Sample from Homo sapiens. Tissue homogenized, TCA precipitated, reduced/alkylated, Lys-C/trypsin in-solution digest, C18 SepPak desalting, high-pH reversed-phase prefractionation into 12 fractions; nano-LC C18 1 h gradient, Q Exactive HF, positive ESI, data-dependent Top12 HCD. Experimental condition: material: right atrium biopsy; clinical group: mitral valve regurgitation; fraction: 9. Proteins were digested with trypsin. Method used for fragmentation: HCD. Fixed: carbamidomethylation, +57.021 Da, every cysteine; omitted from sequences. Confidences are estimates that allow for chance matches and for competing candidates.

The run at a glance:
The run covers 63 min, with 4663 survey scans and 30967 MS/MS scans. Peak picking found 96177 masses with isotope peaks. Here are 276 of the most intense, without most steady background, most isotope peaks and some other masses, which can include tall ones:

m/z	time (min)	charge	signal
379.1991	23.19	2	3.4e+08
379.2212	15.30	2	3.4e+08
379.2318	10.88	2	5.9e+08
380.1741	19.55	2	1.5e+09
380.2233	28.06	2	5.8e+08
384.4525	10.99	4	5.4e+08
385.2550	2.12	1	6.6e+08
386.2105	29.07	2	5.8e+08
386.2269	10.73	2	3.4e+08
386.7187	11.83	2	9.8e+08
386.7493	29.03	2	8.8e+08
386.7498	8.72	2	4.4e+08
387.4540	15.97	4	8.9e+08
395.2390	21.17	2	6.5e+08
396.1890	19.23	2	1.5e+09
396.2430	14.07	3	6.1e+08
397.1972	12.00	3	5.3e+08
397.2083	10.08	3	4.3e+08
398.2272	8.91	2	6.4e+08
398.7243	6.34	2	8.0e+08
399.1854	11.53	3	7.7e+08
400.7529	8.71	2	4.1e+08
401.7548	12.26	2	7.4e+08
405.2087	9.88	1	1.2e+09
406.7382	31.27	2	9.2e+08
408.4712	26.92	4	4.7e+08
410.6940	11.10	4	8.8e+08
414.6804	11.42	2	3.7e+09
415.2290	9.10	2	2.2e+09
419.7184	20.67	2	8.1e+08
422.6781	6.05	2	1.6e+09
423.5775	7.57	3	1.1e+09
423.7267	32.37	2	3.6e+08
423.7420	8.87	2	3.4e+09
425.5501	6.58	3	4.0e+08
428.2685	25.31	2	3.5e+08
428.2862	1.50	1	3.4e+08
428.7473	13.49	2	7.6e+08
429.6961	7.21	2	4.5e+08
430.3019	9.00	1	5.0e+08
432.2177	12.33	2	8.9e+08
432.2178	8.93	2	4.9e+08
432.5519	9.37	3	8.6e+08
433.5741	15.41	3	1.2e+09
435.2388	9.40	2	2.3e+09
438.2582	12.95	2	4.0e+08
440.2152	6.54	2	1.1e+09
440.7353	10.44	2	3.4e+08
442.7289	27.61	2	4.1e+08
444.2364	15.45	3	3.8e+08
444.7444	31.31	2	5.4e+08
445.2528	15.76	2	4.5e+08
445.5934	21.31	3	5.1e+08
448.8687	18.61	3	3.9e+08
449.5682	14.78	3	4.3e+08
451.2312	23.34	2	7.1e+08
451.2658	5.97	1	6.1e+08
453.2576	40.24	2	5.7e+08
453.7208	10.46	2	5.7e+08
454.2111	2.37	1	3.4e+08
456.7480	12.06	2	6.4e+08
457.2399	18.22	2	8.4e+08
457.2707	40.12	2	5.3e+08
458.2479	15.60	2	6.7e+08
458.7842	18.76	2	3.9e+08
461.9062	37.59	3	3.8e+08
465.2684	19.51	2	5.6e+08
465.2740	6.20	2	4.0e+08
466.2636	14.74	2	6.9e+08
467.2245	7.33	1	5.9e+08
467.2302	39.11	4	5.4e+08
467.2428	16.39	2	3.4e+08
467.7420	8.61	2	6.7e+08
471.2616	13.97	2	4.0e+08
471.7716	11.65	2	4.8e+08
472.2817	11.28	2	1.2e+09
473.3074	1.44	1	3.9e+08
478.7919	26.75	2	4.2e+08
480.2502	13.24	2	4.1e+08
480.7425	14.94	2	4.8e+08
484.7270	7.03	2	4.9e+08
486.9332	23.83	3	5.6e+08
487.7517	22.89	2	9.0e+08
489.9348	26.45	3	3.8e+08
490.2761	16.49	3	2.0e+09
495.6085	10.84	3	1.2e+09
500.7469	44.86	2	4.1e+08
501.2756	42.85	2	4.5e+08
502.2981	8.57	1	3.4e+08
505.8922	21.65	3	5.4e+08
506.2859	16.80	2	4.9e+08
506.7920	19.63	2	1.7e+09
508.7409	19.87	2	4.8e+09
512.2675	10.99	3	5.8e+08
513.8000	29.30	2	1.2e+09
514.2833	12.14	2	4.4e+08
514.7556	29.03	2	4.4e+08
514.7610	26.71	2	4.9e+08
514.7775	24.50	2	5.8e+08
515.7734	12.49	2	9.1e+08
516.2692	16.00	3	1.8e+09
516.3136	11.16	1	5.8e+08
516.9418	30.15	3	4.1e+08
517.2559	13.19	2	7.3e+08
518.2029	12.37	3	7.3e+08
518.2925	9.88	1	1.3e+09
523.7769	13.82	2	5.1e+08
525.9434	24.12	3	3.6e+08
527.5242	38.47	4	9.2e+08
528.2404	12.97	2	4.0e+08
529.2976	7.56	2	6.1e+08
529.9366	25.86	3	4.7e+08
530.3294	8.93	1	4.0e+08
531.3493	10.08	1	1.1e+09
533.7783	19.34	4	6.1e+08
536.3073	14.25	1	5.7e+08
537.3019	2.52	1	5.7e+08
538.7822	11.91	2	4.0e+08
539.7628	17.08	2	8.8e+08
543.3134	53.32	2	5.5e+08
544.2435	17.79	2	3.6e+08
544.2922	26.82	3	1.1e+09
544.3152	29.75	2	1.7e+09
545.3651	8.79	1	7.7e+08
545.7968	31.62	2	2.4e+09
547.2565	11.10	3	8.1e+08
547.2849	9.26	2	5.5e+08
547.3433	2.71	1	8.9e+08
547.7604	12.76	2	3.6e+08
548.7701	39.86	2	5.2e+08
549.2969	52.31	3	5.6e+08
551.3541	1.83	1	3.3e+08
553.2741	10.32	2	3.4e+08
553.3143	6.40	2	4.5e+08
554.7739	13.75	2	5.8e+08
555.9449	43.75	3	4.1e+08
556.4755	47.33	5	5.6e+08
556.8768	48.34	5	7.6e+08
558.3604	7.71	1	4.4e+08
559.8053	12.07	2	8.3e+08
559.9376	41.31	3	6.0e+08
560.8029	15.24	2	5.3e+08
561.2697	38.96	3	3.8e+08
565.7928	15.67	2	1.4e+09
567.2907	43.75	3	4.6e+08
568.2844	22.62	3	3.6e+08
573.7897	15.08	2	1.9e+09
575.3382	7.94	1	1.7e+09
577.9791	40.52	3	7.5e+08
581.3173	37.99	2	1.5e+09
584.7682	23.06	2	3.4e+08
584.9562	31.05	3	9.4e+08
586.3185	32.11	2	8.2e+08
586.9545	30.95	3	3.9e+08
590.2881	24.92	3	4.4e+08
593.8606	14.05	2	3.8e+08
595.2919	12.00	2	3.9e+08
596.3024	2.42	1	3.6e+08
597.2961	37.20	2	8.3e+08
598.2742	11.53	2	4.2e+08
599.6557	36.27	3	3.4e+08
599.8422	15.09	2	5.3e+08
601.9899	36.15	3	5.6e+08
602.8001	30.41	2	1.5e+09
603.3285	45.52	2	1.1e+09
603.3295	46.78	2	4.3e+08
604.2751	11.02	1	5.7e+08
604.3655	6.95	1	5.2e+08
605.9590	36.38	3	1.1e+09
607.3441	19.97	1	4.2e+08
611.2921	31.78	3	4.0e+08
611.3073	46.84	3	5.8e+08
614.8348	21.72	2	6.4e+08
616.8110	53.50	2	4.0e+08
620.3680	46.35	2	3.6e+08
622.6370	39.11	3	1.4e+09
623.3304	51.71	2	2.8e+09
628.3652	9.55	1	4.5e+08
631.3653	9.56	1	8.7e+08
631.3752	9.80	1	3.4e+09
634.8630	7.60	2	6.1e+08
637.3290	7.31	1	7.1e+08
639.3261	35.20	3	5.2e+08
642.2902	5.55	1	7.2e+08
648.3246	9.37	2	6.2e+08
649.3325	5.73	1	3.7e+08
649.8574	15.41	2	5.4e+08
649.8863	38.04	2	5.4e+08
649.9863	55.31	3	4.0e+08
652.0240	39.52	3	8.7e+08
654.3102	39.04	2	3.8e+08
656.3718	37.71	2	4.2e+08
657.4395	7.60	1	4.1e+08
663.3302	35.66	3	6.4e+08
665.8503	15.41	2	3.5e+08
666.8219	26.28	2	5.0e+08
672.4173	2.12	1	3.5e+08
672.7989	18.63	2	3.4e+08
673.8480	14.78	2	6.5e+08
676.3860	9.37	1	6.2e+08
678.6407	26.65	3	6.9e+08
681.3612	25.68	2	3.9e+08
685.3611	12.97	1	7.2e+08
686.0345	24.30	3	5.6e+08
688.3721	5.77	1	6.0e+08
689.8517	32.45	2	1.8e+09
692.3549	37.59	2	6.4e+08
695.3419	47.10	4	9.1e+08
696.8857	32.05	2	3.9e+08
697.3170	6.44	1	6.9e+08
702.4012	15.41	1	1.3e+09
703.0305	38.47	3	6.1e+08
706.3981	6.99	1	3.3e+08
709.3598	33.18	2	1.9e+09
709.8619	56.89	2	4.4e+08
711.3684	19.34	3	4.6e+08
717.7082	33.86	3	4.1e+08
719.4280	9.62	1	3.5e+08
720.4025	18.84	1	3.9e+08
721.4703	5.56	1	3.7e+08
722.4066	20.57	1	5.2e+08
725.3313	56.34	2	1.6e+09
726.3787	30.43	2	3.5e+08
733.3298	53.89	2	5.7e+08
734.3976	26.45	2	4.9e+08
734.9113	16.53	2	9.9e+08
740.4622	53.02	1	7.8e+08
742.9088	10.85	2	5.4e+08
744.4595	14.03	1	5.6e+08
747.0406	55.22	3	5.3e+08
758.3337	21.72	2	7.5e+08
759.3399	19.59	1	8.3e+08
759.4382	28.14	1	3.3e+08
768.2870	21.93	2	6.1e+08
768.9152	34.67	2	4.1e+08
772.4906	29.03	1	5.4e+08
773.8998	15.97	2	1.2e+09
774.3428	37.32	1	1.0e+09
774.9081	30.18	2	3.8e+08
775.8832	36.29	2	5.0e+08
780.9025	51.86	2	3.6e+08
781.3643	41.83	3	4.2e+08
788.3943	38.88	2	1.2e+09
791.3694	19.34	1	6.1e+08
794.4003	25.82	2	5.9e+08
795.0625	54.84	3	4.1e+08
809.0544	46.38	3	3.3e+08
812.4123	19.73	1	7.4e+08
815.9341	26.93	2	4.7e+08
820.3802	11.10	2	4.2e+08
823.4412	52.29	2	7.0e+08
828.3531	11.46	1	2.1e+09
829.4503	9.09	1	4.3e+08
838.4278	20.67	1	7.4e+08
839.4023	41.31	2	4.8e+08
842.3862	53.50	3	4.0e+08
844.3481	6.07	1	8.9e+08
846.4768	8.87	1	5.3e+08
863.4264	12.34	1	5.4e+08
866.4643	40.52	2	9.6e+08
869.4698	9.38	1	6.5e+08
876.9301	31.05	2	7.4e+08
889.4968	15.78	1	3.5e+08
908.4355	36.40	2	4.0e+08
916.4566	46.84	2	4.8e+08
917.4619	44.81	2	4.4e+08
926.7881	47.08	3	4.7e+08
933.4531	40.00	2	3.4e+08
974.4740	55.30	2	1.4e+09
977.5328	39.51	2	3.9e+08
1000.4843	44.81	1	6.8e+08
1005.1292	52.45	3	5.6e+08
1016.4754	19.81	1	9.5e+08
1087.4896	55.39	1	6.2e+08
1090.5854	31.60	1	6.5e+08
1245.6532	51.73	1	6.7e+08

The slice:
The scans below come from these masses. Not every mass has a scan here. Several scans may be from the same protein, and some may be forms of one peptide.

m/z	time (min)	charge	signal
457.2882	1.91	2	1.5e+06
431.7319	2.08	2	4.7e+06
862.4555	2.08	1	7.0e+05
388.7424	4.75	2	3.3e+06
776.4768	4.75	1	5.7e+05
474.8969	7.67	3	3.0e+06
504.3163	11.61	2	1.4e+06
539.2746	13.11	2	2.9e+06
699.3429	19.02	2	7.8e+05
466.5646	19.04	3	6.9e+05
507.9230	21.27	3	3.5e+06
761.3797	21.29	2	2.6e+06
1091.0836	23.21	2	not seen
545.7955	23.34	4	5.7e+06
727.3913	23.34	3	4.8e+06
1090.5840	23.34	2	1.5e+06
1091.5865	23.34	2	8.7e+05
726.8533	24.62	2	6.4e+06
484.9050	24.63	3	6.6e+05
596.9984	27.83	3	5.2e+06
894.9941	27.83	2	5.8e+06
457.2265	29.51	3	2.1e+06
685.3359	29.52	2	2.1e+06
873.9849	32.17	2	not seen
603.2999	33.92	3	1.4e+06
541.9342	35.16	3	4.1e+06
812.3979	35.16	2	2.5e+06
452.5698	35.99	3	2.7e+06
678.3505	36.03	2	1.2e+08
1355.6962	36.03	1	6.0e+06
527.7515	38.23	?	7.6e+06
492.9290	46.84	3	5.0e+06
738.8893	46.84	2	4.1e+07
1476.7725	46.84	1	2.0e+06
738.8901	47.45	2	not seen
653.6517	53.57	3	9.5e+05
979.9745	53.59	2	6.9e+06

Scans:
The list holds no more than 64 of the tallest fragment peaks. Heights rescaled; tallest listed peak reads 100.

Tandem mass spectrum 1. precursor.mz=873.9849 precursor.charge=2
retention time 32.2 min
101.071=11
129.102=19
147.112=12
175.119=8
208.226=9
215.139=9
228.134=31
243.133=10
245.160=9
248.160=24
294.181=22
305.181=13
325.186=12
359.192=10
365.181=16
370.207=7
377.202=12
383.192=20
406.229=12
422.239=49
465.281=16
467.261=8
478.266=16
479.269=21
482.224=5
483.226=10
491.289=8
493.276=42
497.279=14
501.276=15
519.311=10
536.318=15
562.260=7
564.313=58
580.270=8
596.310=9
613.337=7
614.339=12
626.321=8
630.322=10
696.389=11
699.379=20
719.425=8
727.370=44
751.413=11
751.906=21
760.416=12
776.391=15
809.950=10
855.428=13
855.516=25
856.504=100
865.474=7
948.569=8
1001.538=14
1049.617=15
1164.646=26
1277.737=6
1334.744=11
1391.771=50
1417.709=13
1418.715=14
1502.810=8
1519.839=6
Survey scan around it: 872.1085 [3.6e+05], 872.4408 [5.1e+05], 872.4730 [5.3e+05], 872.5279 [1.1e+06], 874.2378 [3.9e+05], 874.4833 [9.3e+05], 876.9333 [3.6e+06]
Assignments:
1391.771 y14
228.134 b3
1164.646 y11
248.160 y2
751.906 y15-NH3(2+)
129.102 y1-H2O
1049.617 y10
305.181 y3
406.229 y4
147.112 y1
760.416 y15(2+)
101.071 a2
1334.744 y13
751.413 y15-H2O(2+)
696.389 y14(2+)
519.311 y5
809.950 y16(2+)
719.425 y7
1502.810 y15-NH3
948.569 y9
865.474 prec-NH3(2+)
1277.737 y12
1519.839 y15
Peptide: GAVQGGLDTTKTVLTGTK
Confidence: very high, 99%

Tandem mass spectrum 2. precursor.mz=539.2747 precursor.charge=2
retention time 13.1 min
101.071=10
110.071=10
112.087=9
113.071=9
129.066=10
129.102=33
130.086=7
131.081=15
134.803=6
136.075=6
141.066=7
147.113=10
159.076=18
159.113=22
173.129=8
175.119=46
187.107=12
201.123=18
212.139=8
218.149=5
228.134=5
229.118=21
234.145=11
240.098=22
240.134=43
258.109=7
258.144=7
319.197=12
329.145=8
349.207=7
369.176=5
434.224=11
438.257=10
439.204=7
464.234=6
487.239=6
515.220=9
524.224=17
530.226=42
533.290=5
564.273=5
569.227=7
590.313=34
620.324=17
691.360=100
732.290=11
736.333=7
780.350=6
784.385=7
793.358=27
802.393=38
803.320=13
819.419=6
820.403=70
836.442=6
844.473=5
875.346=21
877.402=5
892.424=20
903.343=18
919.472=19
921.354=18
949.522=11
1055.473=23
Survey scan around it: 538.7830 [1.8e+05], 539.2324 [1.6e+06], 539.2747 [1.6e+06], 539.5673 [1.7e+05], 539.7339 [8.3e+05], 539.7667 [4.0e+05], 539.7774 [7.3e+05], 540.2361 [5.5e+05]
Assignments:
590.313 y6
129.102 y1-H2O
201.123 y2-NH3
319.197 y3
434.224 y4
147.113 y1
129.066 b2
101.071 a2
130.086 y1-NH3
258.144 y5-H2O(2+)
218.149 y2
228.134 b3
533.290 y5
Peptide: GAVQMGVDTAK at M+1
Confidence: high, 90%

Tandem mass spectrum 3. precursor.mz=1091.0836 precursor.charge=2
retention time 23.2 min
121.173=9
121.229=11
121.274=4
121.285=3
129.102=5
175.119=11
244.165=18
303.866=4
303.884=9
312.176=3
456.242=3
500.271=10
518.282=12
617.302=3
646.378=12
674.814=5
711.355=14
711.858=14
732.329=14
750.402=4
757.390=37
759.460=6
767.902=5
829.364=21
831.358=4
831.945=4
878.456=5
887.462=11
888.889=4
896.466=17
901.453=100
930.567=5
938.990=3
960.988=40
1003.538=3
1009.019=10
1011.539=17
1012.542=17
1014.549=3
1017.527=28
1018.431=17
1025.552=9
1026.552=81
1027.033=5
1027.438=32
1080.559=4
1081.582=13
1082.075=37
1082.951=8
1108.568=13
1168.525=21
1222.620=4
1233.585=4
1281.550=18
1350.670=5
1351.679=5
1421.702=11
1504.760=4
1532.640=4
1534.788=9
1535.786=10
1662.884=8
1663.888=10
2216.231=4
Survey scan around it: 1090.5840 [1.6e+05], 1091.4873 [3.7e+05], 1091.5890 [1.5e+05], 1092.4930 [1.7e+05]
Assignments:
960.988 b16(2+)
1082.075 prec-NH3(2+)
1017.527 b17(2+)
1012.542 y17(2+)
896.466 b15(2+)
711.858 b12(2+) isotope
711.355 b12(2+)
1108.568 b9
1081.582 prec-H2O(2+)
646.378 y5
518.282 y4
887.462 b15-H2O(2+)
1421.702 b12
1535.786 b13 isotope
1009.019 b17-NH3(2+)
500.271 y4-H2O
1663.888 b14 isotope
1534.788 b13
1662.884 b14
759.460 y6
129.102 y1-H2O
767.902 b13(2+)
878.456 b7
1351.679 b11 isotope
1350.670 b11
831.945 b14(2+)
750.402 b6
1222.620 b10
Peptide: RTVQQHQMVNQALKEEIK at M+1
Confidence: very high, 99%

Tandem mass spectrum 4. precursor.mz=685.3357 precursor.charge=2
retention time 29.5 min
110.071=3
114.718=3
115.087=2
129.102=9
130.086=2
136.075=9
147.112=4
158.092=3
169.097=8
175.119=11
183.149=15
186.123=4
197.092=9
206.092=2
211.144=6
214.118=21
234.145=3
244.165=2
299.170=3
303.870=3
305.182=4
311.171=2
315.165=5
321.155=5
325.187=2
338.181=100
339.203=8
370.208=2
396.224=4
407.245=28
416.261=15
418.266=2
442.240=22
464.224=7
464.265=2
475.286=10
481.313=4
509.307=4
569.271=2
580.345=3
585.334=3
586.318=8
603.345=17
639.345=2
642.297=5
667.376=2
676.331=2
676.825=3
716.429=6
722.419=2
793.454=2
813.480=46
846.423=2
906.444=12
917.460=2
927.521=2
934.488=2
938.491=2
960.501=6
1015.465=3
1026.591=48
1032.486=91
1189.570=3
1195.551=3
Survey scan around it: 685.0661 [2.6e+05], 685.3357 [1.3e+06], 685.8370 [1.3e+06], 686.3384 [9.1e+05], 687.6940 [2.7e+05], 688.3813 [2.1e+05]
Assignments:
338.181 y2
1032.486 b9
906.444 y7
175.119 y1
136.075 immonium Y
464.224 b4
321.155 y2-NH3
676.825 prec-NH3(2+)
158.092 y1-NH3
1015.465 b9-NH3
1195.551 b10
1189.570 y10-NH3
846.423 b7
917.460 b8
676.331 prec-H2O(2+)
569.271 PVWAD internal
Peptide: YGSRPVWADYR
Confidence: very high, 99%

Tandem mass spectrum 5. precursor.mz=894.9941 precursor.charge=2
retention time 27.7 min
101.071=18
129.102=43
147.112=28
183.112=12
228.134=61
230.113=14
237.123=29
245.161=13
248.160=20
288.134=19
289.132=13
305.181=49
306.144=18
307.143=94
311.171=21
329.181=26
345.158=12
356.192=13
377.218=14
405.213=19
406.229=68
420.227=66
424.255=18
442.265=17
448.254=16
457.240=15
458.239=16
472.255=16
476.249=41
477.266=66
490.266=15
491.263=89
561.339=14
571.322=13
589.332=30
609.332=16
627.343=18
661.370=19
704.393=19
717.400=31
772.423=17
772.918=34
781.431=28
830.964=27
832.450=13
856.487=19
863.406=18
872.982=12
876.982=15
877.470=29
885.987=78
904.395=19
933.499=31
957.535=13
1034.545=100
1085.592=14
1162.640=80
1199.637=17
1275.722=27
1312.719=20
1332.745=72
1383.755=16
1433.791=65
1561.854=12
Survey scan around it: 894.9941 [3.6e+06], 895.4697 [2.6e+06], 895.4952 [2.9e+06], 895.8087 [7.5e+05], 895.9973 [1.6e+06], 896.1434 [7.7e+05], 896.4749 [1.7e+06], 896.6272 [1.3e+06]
Assignments:
1034.545 y10
1162.640 y11
885.987 prec-H2O(2+)
1332.745 y13
406.229 y4
477.266 y5
1433.791 y14
228.134 b3
305.181 y3
129.102 y1-H2O
772.918 y15-NH3(2+)
933.499 y9
717.400 y14(2+)
781.431 y15(2+)
147.112 y1
830.964 y16(2+)
1275.722 y12
329.181 VQT internal
311.171 VQT-H2O internal
1312.719 b13
248.160 y2
856.487 b9
704.393 y7
627.343 b7
101.071 a2
772.423 y15-H2O(2+)
1199.637 b12
1383.755 b14
609.332 b7-H2O
457.240 b5
1085.592 b11
230.113 QT internal
356.192 b4
957.535 b10
832.450 y8
1561.854 y15
Peptide: GAVQTGLKTTQNIATGTK
Confidence: very high, 99%

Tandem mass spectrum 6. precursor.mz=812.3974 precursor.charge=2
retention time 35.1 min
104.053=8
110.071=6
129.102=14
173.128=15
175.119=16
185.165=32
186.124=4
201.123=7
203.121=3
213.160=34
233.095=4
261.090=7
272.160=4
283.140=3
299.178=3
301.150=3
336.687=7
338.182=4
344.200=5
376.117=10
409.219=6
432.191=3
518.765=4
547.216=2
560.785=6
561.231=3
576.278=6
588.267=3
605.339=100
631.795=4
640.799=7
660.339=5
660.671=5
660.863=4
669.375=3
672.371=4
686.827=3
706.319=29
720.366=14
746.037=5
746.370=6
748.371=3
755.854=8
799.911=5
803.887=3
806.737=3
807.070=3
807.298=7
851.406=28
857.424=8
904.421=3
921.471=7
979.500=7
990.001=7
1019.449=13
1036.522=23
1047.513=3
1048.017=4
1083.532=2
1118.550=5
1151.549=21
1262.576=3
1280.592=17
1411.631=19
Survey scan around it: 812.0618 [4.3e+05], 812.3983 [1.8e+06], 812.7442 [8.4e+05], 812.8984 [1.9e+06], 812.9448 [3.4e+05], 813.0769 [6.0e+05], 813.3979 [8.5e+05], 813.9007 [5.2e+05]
Assignments:
605.339 y5
213.160 b2
185.165 a2
706.319 y12(2+)
851.406 y7
1036.522 y9
1151.549 y10
1411.631 y12
1280.592 y11
175.119 y1
720.366 y6
1019.449 b9
376.117 MED internal
104.053 immonium M
755.854 y13(2+)
261.090 ME internal
640.799 y11(2+)
979.500 y8
409.219 y3
576.278 y10(2+)
344.200 b3
631.795 y11-H2O(2+)
338.182 y2
186.124 GK internal
518.765 y9(2+)
233.095 ME-CO internal
432.191 DGKM internal
301.150 DGK internal
803.887 prec-NH3(2+)
904.421 b8
1262.576 y11-H2O
588.267 b5
Peptide: LVMEDGKMDPVAYR
Confidence: very high, 99%

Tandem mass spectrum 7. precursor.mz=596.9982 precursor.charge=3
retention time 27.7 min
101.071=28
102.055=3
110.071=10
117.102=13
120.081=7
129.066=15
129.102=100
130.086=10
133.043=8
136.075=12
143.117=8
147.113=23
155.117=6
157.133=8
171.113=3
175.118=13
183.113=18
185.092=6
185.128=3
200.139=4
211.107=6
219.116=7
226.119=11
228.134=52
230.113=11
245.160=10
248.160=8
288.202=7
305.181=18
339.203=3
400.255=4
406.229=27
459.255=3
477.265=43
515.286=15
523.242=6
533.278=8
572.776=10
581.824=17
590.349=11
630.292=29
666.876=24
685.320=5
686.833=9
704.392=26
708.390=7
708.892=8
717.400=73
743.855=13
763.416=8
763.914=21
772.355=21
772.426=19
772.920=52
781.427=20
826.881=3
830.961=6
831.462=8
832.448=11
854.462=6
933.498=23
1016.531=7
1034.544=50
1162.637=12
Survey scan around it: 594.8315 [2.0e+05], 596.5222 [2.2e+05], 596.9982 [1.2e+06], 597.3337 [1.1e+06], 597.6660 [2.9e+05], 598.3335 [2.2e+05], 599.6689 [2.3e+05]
The same neutral mass as scan 5, in a different charge state and at about the same time. Shared peaks include that scan's y7, y8, y9, y10, y11, y14(2+), y15(2+) and y16(2+).
Assignments:
129.102 y1-H2O
717.400 y14(2+)
772.920 y15-NH3(2+)
228.134 b3
1034.544 y10
477.265 y5
101.071 a2
406.229 y4
704.392 y7
666.876 y13(2+)
933.498 y9
147.113 y1
781.427 y15(2+)
772.426 y15-H2O(2+)
305.181 y3
581.824 y11(2+)
129.066 b2
1162.637 y11
590.349 y6
832.448 y8
230.113 QT internal
130.086 y1-NH3
248.160 y2
157.133 IA-CO internal
831.462 y16(2+) isotope
708.892 y14-NH3(2+)
143.117 AV-CO internal
1016.531 y10-H2O
708.390 y14-H2O(2+)
830.961 y16(2+)
200.139 a3
400.255 TGLK internal
171.113 AV internal
459.255 y5-H2O
185.128 IA internal
Peptide: GAVQTGLKTTQNIATGTK
Confidence: very high, 99%

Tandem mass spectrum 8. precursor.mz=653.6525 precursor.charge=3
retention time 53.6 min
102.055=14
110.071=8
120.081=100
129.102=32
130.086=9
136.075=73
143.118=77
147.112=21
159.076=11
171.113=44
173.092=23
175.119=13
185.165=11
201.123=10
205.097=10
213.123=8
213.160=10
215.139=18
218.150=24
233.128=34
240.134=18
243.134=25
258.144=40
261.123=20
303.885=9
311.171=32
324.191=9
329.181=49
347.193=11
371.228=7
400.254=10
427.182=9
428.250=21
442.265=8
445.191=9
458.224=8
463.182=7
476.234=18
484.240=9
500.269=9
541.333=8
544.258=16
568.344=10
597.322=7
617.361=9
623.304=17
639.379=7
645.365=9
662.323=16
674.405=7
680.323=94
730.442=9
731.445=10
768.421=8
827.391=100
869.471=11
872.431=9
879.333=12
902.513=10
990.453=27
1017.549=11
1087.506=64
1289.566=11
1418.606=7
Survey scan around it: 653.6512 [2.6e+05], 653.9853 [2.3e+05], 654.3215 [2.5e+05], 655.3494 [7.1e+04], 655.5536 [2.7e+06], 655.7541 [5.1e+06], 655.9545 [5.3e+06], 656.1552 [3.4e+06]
Assignments:
120.081 immonium F
827.391 y7
680.323 y6
143.118 a2
136.075 immonium Y
1087.506 y9
329.181 b4
171.113 b2
258.144 b3
233.128 PY-CO internal
311.171 b4-H2O
129.102 y1-H2O
990.453 y8
243.134 LE internal
218.150 y2
428.250 b5
147.112 y1
261.123 PY internal
215.139 LE-CO internal
476.234 y4
240.134 b3-H2O
623.304 y5
544.258 y9(2+)
102.055 immonium E
1289.566 y11
185.165 VL-CO internal
347.193 y3
159.076 SA internal
201.123 y2-NH3
205.097 FG internal
213.160 VL internal
400.254 a5
445.191 LESD internal
130.086 y1-NH3
872.431 b9
458.224 y4-H2O
541.333 b6
371.228 SAVL internal
463.182 SDPY internal
1418.606 y12
Peptide: AVSAVLESDPYFGFEEAK
Confidence: very high, 99%

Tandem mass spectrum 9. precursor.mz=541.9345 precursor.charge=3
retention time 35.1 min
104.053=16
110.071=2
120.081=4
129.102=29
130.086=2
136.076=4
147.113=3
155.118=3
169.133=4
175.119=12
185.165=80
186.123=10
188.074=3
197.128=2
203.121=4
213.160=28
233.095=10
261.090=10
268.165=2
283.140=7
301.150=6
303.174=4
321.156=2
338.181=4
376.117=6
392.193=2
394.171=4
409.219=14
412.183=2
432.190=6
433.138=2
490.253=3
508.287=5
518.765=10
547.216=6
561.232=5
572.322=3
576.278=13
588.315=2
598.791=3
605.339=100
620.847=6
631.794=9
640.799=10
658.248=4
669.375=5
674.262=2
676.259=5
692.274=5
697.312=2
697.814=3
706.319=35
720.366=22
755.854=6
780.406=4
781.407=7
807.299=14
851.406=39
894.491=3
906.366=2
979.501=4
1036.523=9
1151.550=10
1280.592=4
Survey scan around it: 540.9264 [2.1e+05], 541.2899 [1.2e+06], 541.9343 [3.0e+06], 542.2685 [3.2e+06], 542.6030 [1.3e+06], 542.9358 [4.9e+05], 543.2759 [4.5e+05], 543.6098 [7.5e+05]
Same neutral mass as scan 6, at another charge and at about the same time. Recurring here: that scan's y9, y9(2+), y10, y10(2+), y11, y11(2+), y12(2+) and y13(2+).
Assignments:
605.339 y5
185.165 a2
851.406 y7
706.319 y12(2+)
213.160 b2
720.366 y6
104.053 immonium M
409.219 y3
576.278 y10(2+)
175.119 y1
186.123 GK internal
640.799 y11(2+)
233.095 ME-CO internal
261.090 ME internal
1151.550 y10
518.765 y9(2+)
1036.523 y9
631.794 y11-H2O(2+)
755.854 y13(2+)
432.190 DGKM internal
376.117 MED internal
301.150 DGK internal
508.287 y4
338.181 y2
979.501 y8
1280.592 y11
136.076 immonium Y
169.133 PV-CO internal
303.174 y5(2+)
490.253 y8(2+)
697.814 y12-H2O(2+) isotope
433.138 MEDG internal
321.156 y2-NH3
588.315 y5-NH3
697.312 y12-H2O(2+)
392.193 y3-NH3
268.165 PVA internal
197.128 PV internal
Peptide: LVMEDGKMDPVAYR
Confidence: very high, 99%

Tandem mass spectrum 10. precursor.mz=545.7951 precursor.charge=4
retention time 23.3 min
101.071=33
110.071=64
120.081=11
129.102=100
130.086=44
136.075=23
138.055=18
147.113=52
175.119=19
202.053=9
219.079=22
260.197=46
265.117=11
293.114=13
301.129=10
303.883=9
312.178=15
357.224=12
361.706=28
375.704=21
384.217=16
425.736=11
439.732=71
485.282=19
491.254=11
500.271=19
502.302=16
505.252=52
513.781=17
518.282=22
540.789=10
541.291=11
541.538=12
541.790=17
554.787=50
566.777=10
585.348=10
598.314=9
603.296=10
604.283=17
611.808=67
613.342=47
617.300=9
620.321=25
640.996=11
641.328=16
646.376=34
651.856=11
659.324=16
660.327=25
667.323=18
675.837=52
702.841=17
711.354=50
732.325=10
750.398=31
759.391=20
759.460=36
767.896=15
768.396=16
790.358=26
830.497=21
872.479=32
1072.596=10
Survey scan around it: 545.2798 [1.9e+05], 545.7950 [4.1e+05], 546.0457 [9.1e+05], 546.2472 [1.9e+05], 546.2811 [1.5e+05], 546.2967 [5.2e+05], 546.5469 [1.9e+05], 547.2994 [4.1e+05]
Assignments:
129.102 y1-H2O
439.732 b7(2+)
611.808 b10(2+)
110.071 immonium H
147.113 y1
505.252 b8(2+)
675.837 b11(2+)
554.787 b9(2+)
711.354 b12(2+)
613.342 b5
260.197 y2
130.086 y1-NH3
759.460 y6
646.376 y5
101.071 immonium Q
750.398 b6
518.282 y4
830.497 y7
375.704 b6(2+)
759.391 b13-NH3(2+)
500.271 y4-H2O
485.282 b4
667.323 b11-NH3(2+)
702.841 b12-NH3(2+)
541.790 prec-NH3(4+) isotope
641.328 b16(3+) isotope
768.396 b13(2+) isotope
767.896 b13(2+)
357.224 b3
541.538 prec-NH3(4+)
541.291 prec-H2O(4+)
651.856 y11(2+)
640.996 b16(3+)
585.348 a5
603.296 b10-NH3(2+)
1072.596 y9
Peptide: RTVQQHQMVNQALKEEIK
Confidence: very high, 99%

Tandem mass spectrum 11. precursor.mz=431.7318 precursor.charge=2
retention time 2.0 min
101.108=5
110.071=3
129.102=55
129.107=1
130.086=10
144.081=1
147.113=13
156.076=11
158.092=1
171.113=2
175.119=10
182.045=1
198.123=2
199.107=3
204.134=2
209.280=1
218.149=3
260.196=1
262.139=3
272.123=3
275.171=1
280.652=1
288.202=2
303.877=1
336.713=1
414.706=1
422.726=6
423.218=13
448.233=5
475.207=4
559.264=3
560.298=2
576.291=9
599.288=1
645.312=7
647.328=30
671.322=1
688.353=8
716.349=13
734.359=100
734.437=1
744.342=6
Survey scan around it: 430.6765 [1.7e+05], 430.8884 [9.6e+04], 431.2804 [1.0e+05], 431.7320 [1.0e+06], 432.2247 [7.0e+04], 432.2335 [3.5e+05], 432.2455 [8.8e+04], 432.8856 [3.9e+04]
Assignments:
734.359 y6
647.328 y5
423.218 prec-NH3(2+)
716.349 y6-H2O
175.119 y1
576.291 y4
422.726 prec-H2O(2+)
448.233 y3
101.108 a1
199.107 b2-NH3
559.264 y4-NH3
198.123 b2-H2O
288.202 y2
158.092 y1-NH3
671.322 b6-NH3
Peptide: KSAQCLR
Confidence: very high, 99%

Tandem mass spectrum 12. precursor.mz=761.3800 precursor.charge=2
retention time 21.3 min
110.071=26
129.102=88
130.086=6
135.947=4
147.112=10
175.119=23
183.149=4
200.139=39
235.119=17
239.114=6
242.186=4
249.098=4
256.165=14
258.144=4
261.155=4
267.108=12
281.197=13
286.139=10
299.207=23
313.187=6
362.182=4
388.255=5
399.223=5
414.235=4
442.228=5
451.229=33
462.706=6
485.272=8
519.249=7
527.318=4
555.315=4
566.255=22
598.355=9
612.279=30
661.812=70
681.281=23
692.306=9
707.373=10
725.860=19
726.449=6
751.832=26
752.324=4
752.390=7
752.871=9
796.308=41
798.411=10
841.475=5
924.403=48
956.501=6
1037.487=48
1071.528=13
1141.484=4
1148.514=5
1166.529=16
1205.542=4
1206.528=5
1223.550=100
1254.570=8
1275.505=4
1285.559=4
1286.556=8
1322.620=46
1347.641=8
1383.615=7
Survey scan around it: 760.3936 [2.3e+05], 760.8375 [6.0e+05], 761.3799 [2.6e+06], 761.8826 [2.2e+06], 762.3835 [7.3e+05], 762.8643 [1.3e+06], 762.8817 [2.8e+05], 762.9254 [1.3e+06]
Assignments:
1223.550 y10
661.812 y11(2+)
924.403 y7
1037.487 y8
1322.620 y11
796.308 y6
200.139 b2
451.229 y3
612.279 y10(2+)
299.207 b3
175.119 y1
681.281 y5
566.255 y4
725.860 y12(2+)
1166.529 y9
1071.528 b10
281.197 b3-H2O
286.139 VGE internal
598.355 b6
752.871 prec-NH3(2+)
485.272 b5
1347.641 b12
519.249 y8(2+)
956.501 b9
726.449 b7
462.706 y7(2+)
399.223 VGEL internal
841.475 b8
1148.514 y9-H2O
1206.528 y10-NH3
242.186 LK internal
414.235 KVGE internal
1205.542 y10-H2O
Peptide: AKVGELKDDDFER
Confidence: very high, 99%

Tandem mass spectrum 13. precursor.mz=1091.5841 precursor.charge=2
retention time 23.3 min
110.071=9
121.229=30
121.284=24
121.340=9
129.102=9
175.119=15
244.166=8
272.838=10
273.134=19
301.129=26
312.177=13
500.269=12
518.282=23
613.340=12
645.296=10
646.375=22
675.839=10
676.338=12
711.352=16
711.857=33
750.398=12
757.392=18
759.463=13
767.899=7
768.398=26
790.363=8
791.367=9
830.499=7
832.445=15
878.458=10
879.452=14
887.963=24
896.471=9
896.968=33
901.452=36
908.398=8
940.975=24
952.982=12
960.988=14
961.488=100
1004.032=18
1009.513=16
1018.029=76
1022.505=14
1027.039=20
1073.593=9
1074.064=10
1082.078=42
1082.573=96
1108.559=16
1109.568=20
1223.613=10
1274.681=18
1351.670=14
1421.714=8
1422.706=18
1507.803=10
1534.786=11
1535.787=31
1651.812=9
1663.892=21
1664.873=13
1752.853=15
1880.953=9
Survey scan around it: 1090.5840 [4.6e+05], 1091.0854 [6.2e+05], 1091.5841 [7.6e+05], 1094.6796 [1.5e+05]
Assignments:
961.488 b16(2+) isotope
1082.573 prec-NH3(2+) isotope
1082.078 prec-NH3(2+)
711.857 b12(2+) isotope
896.968 b15(2+) isotope
1535.787 b13 isotope
768.398 b13(2+) isotope
887.963 b15-NH3(2+)
518.282 y4
646.375 y5
1109.568 b9 isotope
1004.032 y17-NH3(2+)
1422.706 b12 isotope
1009.513 b8
711.352 b12(2+)
1108.559 b9
960.988 b16(2+)
759.463 y6
750.398 b6
500.269 y4-H2O
676.338 b11(2+) isotope
613.340 b5
1534.786 b13
878.458 b7
675.839 b11(2+)
129.102 y1-H2O
896.471 b15(2+)
110.071 immonium H
1421.714 b12
830.499 y7
767.899 b13(2+)
Peptide: RTVQQHQMVNQALKEEIK at M+2
Confidence: high, 85%
Other possibilities: RTVQQHQMVN[Deamidated]QALKEEIK at M+1 (very low, 15%)

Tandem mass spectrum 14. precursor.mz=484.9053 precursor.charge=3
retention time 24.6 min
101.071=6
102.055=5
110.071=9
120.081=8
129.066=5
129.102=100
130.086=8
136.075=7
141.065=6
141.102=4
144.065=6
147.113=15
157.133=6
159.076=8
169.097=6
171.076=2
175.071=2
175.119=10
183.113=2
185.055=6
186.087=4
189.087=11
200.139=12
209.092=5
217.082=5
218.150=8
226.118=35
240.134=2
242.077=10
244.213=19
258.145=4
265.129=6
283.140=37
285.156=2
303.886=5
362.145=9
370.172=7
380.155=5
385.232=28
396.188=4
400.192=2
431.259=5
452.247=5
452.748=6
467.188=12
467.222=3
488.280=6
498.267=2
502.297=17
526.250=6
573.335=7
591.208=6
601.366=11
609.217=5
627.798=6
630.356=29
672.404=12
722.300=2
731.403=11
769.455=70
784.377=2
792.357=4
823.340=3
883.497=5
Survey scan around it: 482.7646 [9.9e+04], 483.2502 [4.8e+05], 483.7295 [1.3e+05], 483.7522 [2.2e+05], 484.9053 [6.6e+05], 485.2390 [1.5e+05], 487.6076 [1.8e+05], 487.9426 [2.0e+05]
Assignments:
129.102 y1-H2O
630.356 y7
502.297 y5
147.113 y1
200.139 y2-H2O
189.087 a2
731.403 y8
130.086 y1-NH3
218.150 y2
573.335 y6
591.208 b6-H2O
609.217 b6
217.082 b2
883.497 y10-H2O
431.259 y4
722.300 b7
285.156 ANV internal
Peptide: DTM[Oxidation]STGLTGAANVAK
Confidence: very high, 99%

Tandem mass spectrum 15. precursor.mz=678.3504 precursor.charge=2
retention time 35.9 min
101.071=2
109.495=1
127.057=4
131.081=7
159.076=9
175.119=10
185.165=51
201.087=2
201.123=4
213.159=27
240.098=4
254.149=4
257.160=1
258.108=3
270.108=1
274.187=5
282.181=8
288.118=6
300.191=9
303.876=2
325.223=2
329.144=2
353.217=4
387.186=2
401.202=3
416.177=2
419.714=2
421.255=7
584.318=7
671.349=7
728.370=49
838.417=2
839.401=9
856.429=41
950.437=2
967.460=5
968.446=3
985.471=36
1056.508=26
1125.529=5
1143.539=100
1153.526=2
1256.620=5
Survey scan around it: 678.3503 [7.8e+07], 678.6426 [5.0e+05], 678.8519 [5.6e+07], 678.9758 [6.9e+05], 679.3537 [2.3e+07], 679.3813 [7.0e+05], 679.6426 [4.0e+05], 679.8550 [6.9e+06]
Assignments:
1143.539 y10
185.165 a2
728.370 y6
856.429 y7
985.471 y8
213.159 b2
1056.508 y9
175.119 y1
159.076 SA internal
839.401 y7-NH3
300.191 b3
282.181 b3-H2O
671.349 y5
584.318 y4
421.255 y3
131.081 SA-CO internal
288.118 SAE internal
967.460 y8-H2O
1125.529 y10-H2O
1256.620 y11
274.187 y2
353.217 b4-H2O
201.123 LS internal
240.098 EQ-H2O internal
968.446 y8-NH3
258.108 EQ internal
401.202 LSAE internal
201.087 AE internal
838.417 y7-H2O
419.714 y7-H2O(2+)
329.144 AEQ internal
416.177 SAEQ internal
101.071 immonium Q
270.108 SAE-H2O internal
257.160 y2-NH3
Peptide: VLSAEQGSYFVR
Confidence: very high, 99%

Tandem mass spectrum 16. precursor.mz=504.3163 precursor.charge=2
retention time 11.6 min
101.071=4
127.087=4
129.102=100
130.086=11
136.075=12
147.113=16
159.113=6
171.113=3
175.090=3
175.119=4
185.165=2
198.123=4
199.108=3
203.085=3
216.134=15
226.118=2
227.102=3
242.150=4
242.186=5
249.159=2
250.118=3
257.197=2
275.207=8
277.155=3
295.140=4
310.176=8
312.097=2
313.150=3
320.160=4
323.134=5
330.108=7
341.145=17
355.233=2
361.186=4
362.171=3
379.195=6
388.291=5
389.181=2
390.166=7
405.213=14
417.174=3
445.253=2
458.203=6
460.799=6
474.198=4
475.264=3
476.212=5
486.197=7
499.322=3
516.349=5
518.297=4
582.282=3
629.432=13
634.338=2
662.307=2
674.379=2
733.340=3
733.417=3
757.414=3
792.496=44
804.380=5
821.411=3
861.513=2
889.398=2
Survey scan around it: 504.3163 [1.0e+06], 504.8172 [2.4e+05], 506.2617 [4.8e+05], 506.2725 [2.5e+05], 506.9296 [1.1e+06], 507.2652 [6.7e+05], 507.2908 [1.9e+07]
Assignments:
129.102 y1-H2O
792.496 y6
147.113 y1
216.134 b2
405.213 YLQ internal
629.432 y5
136.075 immonium Y
130.086 y1-NH3
275.207 y2
379.195 b3
460.799 y7(2+)
388.291 y3
516.349 y4
361.186 b3-H2O
198.123 b2-H2O
101.071 immonium Q
518.297 YLQL internal
362.171 b3-NH3
199.108 b2-NH3
499.322 y4-NH3
733.417 b6
861.513 b7
355.233 LQL internal
257.197 y2-H2O
Peptide: SKYLQLKK
Confidence: very high, 99%

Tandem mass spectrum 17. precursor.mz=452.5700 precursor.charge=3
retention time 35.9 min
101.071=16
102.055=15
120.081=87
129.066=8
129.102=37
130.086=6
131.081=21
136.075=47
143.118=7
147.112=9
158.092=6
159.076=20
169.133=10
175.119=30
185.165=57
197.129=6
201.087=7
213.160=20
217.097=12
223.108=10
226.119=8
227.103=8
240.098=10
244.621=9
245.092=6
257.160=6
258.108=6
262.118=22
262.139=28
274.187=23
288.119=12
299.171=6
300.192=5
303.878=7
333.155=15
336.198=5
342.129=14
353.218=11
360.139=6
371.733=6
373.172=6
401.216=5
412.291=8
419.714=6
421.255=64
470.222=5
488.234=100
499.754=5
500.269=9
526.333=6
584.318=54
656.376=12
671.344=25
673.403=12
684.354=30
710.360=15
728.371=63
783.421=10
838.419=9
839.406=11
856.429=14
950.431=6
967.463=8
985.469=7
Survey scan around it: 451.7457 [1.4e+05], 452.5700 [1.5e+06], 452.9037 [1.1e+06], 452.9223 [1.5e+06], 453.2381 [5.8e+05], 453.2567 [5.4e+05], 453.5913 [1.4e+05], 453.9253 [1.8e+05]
Same neutral mass as scan 15, in a different charge state and at about the same time. Recurring here: scan 15's y1, y2, y3, y4, y5, y6, y7 and y8.
Assignments:
120.081 immonium F
421.255 y3
728.371 y6
185.165 a2
584.318 y4
136.075 immonium Y
175.119 y1
671.344 y5
274.187 y2
131.081 SA-CO internal
159.076 SA internal
213.160 b2
101.071 immonium Q
710.360 y6-H2O
102.055 immonium E
856.429 y7
288.119 SAE internal
353.218 b4-H2O
839.406 y7-NH3
240.098 EQ-H2O internal
838.419 y7-H2O
500.269 b5
967.463 y8-H2O
201.087 AE internal
985.469 y8
419.714 y7-H2O(2+)
258.108 EQ internal
158.092 y1-NH3
257.160 y2-NH3
300.192 b3
Peptide: VLSAEQGSYFVR
Confidence: very high, 99%
Likely co-fragmented peptide: FNALKVPVPEDK, charge 3, m/z 452.92; its peaks: y1 147.112, b2 262.118, y2 262.139, b3 333.155, y4 488.234, b6 673.403, y6 684.354, y7 783.421

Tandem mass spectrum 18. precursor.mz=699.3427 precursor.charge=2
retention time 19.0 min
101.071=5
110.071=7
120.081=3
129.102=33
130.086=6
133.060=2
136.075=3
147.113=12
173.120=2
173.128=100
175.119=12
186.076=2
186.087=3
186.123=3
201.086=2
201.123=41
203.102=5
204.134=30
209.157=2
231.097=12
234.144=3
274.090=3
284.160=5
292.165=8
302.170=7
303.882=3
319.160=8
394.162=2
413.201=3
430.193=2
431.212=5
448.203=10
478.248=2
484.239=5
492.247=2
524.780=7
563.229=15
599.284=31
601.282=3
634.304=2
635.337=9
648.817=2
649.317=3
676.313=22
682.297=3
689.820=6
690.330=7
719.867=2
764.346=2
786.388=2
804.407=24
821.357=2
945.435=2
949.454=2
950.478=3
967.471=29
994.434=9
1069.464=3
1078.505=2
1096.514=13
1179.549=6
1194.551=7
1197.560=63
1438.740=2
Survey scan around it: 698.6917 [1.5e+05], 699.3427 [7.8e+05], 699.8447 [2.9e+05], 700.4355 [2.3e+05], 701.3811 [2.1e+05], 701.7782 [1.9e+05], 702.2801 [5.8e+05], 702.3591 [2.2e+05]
Assignments:
173.128 a2
1197.560 y10
201.123 b2
129.102 y1-H2O
599.284 y10(2+)
204.134 y2
967.471 y8
804.407 y7
676.313 y6
563.229 y5
1096.514 y9
231.097 TE internal
147.113 y1
448.203 y4
319.160 y3
292.165 YK internal
302.170 b3
1194.551 b10
690.330 prec-H2O(2+)
1179.549 y10-H2O
130.086 y1-NH3
484.239 y8(2+)
431.212 b4
284.160 b3-H2O
203.102 TE-CO internal
413.201 b4-H2O
950.478 b8
649.317 y11(2+) isotope
136.075 immonium Y
186.123 y2-H2O
430.193 y4-H2O
648.817 y11(2+)
1078.505 y9-H2O
949.454 y8-H2O
394.162 TEY internal
Peptide: TVTEYKIDEDGK
Confidence: very high, 99%

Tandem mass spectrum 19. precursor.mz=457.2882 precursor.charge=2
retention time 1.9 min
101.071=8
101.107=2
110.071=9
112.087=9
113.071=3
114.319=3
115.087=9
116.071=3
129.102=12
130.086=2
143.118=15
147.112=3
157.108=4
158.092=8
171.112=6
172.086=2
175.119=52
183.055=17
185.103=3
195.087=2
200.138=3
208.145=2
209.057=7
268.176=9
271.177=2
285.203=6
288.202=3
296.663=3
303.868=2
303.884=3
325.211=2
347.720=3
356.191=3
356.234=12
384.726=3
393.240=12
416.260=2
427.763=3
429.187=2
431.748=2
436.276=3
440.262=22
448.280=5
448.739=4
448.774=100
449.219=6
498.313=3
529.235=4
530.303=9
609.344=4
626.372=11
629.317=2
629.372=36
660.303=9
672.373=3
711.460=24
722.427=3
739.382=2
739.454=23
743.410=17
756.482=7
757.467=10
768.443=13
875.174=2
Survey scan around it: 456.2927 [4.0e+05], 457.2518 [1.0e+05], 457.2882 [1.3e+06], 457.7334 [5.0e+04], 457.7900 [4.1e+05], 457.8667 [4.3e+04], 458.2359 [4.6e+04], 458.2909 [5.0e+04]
Assignments:
448.774 prec-NH3(2+)
175.119 y1
629.372 y5
711.460 a6
739.454 b6
768.443 y6-NH3
393.240 y6(2+)
626.372 b5
268.176 b2-NH3
530.303 y4
112.087 immonium R-NH3
158.092 y1-NH3
101.071 immonium Q
285.203 b2
448.280 prec-H2O(2+)
157.108 y1-H2O
609.344 b5-NH3
498.313 b4
722.427 b6-NH3
384.726 y6-NH3(2+)
288.202 y2
356.191 NQL internal
101.107 a1
271.177 y2-NH3
416.260 y3
Peptide: KRVNQLR
Confidence: very high, 99%

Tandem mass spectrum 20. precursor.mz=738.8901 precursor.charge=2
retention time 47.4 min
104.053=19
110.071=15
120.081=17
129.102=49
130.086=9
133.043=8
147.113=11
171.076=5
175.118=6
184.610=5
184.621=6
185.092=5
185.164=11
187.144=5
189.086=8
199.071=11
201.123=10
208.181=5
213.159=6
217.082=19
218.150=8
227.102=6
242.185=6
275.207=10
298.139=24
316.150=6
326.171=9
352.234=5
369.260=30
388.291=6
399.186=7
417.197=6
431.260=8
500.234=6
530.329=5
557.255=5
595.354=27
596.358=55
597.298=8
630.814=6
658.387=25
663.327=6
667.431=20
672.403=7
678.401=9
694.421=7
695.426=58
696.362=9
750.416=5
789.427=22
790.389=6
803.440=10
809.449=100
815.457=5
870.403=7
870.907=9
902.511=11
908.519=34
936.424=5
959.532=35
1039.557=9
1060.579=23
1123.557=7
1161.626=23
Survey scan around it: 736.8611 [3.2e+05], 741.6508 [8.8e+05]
Assignments:
129.102 y1-H2O
959.532 y10
658.387 y7
298.139 b3-H2O
1060.579 y11
1161.626 y12
789.427 y8
217.082 b2
104.053 immonium M
199.071 b2-H2O
902.511 y9
147.113 y1
201.123 y2-NH3
130.086 y1-NH3
431.260 y4
218.150 y2
189.086 a2
399.186 b4-H2O
417.197 b4
316.150 b3
500.234 b5-H2O
530.329 y5
557.255 b6-H2O
Peptide: DTVTTGLMGAVNVAK
Confidence: very high, 99%

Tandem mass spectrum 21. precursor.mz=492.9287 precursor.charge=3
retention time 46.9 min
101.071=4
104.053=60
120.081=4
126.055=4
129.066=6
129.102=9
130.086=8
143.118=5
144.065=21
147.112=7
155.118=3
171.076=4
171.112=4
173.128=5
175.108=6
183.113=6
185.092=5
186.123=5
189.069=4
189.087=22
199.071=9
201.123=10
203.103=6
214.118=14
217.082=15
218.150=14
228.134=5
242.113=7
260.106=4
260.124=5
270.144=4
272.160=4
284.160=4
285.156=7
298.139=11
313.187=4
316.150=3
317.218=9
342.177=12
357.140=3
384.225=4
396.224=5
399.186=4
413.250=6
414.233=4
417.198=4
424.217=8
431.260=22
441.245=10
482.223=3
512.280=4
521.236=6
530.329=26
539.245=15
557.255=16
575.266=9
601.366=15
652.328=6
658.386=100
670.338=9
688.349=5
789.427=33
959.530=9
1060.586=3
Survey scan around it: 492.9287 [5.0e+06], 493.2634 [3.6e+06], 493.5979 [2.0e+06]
Same neutral mass as scan 20, at another charge. Recurring here: scan 20's y1, y2, y4, y5, y7, y8, y10 and y11.
Assignments:
658.386 y7
104.053 immonium M
789.427 y8
530.329 y5
189.087 a2
431.260 y4
557.255 b6-H2O
217.082 b2
601.366 y6
218.150 y2
214.118 VN internal
342.177 GAVN internal
298.139 b3-H2O
201.123 y2-NH3
575.266 b6
670.338 b7-H2O
129.102 y1-H2O
317.218 y3
959.530 y10
199.071 b2-H2O
130.086 y1-NH3
242.113 TTG-H2O internal
147.112 y1
285.156 AVN internal
129.066 GA internal
203.103 TT internal
175.108 TT-CO internal
413.250 y4-H2O
260.124 TTG internal
688.349 b7
185.092 TT-H2O internal
186.123 VN-CO internal
143.118 GL-CO internal
228.134 GAV internal
101.071 GA-CO internal
272.160 TGL internal
414.233 y4-NH3
313.187 VNV internal
189.069 MG internal
384.225 AVNV internal
171.112 GL internal
260.106 MGA internal
417.198 b4
399.186 b4-H2O
316.150 b3
1060.586 y11
Peptide: DTVTTGLMGAVNVAK
Confidence: very high, 99%

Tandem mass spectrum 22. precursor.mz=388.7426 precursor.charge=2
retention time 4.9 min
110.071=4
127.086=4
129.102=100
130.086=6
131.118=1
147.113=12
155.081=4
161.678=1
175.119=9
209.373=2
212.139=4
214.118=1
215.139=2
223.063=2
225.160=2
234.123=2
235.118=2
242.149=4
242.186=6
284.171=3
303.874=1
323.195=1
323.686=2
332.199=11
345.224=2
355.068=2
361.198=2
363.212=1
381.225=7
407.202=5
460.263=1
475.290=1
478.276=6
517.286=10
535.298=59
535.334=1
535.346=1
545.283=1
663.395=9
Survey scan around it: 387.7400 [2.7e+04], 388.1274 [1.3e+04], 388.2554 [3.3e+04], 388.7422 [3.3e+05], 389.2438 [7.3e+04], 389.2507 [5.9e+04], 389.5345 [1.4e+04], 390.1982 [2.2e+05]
Assignments:
129.102 y1-H2O
535.298 y5
147.113 y1
332.199 y6(2+)
663.395 y6
381.225 y3
242.186 b2
478.276 y4
130.086 y1-NH3
110.071 immonium H
155.081 GP internal
127.086 GP-CO internal
284.171 y2
225.160 b2-NH3
323.686 y6-NH3(2+)
235.118 PH internal
363.212 y3-H2O
460.263 y4-H2O
Peptide: LKGPPHK
Confidence: very high, 99%

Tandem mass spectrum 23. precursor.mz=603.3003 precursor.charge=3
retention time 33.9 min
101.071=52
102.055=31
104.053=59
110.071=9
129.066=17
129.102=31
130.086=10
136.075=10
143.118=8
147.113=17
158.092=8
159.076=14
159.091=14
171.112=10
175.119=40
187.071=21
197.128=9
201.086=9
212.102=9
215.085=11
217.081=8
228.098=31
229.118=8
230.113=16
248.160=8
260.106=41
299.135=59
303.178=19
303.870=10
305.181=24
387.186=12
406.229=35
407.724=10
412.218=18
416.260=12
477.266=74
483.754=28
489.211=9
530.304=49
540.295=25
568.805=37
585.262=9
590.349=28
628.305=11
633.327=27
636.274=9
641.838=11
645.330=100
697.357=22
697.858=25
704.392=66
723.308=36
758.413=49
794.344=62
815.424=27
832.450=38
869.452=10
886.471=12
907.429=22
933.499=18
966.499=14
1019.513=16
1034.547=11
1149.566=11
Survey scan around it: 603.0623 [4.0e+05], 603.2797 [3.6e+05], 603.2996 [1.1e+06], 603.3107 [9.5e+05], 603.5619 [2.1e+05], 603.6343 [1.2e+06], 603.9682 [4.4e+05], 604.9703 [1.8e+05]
Assignments:
477.266 y5
704.392 y7
104.053 immonium M
101.071 a2
260.106 b3
832.450 y8
406.229 y4
129.102 y1-H2O
590.349 y6
815.424 y8-NH3
305.181 y3
933.499 y9
129.066 b2
147.113 y1
230.113 ATG internal
387.186 TGLN[Deamidated] internal
1034.547 y10
1149.566 y11
407.724 y8-H2O(2+)
130.086 y1-NH3
212.102 ATG-H2O internal
489.211 b5
248.160 y2
Peptide: GAMQTGLN[Deamidated]TTQNIATGTK
Confidence: high, 90%
Other possibilities: GAMQ[Deamidated]TGLNTTQNIATGTK (very low, 5%)

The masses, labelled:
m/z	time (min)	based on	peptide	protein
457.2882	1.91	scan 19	KRVNQLR	PKP2
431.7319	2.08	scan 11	KSAQCLR	SLPI
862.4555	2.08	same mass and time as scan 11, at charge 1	KSAQCLR	SLPI
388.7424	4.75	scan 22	LKGPPHK	PANK4
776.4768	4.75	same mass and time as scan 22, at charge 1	LKGPPHK	PANK4
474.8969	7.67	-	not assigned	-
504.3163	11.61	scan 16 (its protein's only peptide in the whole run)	SKYLQLKK	SELENOW (rests on one peptide)
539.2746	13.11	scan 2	GAVQMGVDTAK at M+1	PLIN4
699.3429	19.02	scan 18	TVTEYKIDEDGK	EIF3G
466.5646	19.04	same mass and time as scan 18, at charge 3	TVTEYKIDEDGK	EIF3G
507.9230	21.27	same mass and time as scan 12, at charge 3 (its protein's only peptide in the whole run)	AKVGELKDDDFER	MAP2K2 (rests on one peptide)
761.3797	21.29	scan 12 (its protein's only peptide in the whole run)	AKVGELKDDDFER	MAP2K2 (rests on one peptide)
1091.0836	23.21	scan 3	RTVQQHQMVNQALKEEIK at M+1	BOLA3
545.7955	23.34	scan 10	RTVQQHQMVNQALKEEIK	BOLA3
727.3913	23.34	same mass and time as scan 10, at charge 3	RTVQQHQMVNQALKEEIK	BOLA3
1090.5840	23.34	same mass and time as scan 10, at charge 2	RTVQQHQMVNQALKEEIK	BOLA3
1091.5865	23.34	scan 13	RTVQQHQMVNQALKEEIK at M+2	BOLA3
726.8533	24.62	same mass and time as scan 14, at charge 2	DTM[Oxidation]STGLTGAANVAK	PLIN4
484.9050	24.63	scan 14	DTM[Oxidation]STGLTGAANVAK	PLIN4
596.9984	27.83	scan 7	GAVQTGLKTTQNIATGTK	PLIN4
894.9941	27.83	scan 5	GAVQTGLKTTQNIATGTK	PLIN4
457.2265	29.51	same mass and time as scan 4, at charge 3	YGSRPVWADYR	MRPS18B
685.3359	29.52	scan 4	YGSRPVWADYR	MRPS18B
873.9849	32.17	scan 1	GAVQGGLDTTKTVLTGTK	PLIN4
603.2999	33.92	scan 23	GAMQTGLN[Deamidated]TTQNIATGTK (site uncertain)	PLIN4
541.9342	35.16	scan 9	LVMEDGKMDPVAYR	QARS1
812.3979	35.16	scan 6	LVMEDGKMDPVAYR	QARS1
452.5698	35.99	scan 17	VLSAEQGSYFVR	PLIN4
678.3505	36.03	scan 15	VLSAEQGSYFVR	PLIN4
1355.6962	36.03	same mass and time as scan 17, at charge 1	VLSAEQGSYFVR	PLIN4
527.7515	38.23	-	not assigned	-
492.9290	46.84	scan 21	DTVTTGLMGAVNVAK	PLIN4
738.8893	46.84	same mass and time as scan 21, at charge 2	DTVTTGLMGAVNVAK	PLIN4
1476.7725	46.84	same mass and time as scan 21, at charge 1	DTVTTGLMGAVNVAK	PLIN4
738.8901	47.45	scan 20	DTVTTGLMGAVNVAK	PLIN4
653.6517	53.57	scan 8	AVSAVLESDPYFGFEEAK	PANK4
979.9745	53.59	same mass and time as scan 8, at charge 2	AVSAVLESDPYFGFEEAK	PANK4

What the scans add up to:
- Scans 1, 2, 5, 7, 14, 15, 17, 20, 21 and 23: 7 peptides of Perilipin-4 (PLIN4, Q96Q06). These scans cover residues 401-433, 647-664, 698-712, 812-822, 1010-1027 and 1183-1194 of its 1371 residues.
- Scans 8 and 22: 2 peptides of 4'-phosphopantetheine phosphatase (PANK4, Q9NVE7). These scans cover residues 573-590 and 610-616 of its 773 residues.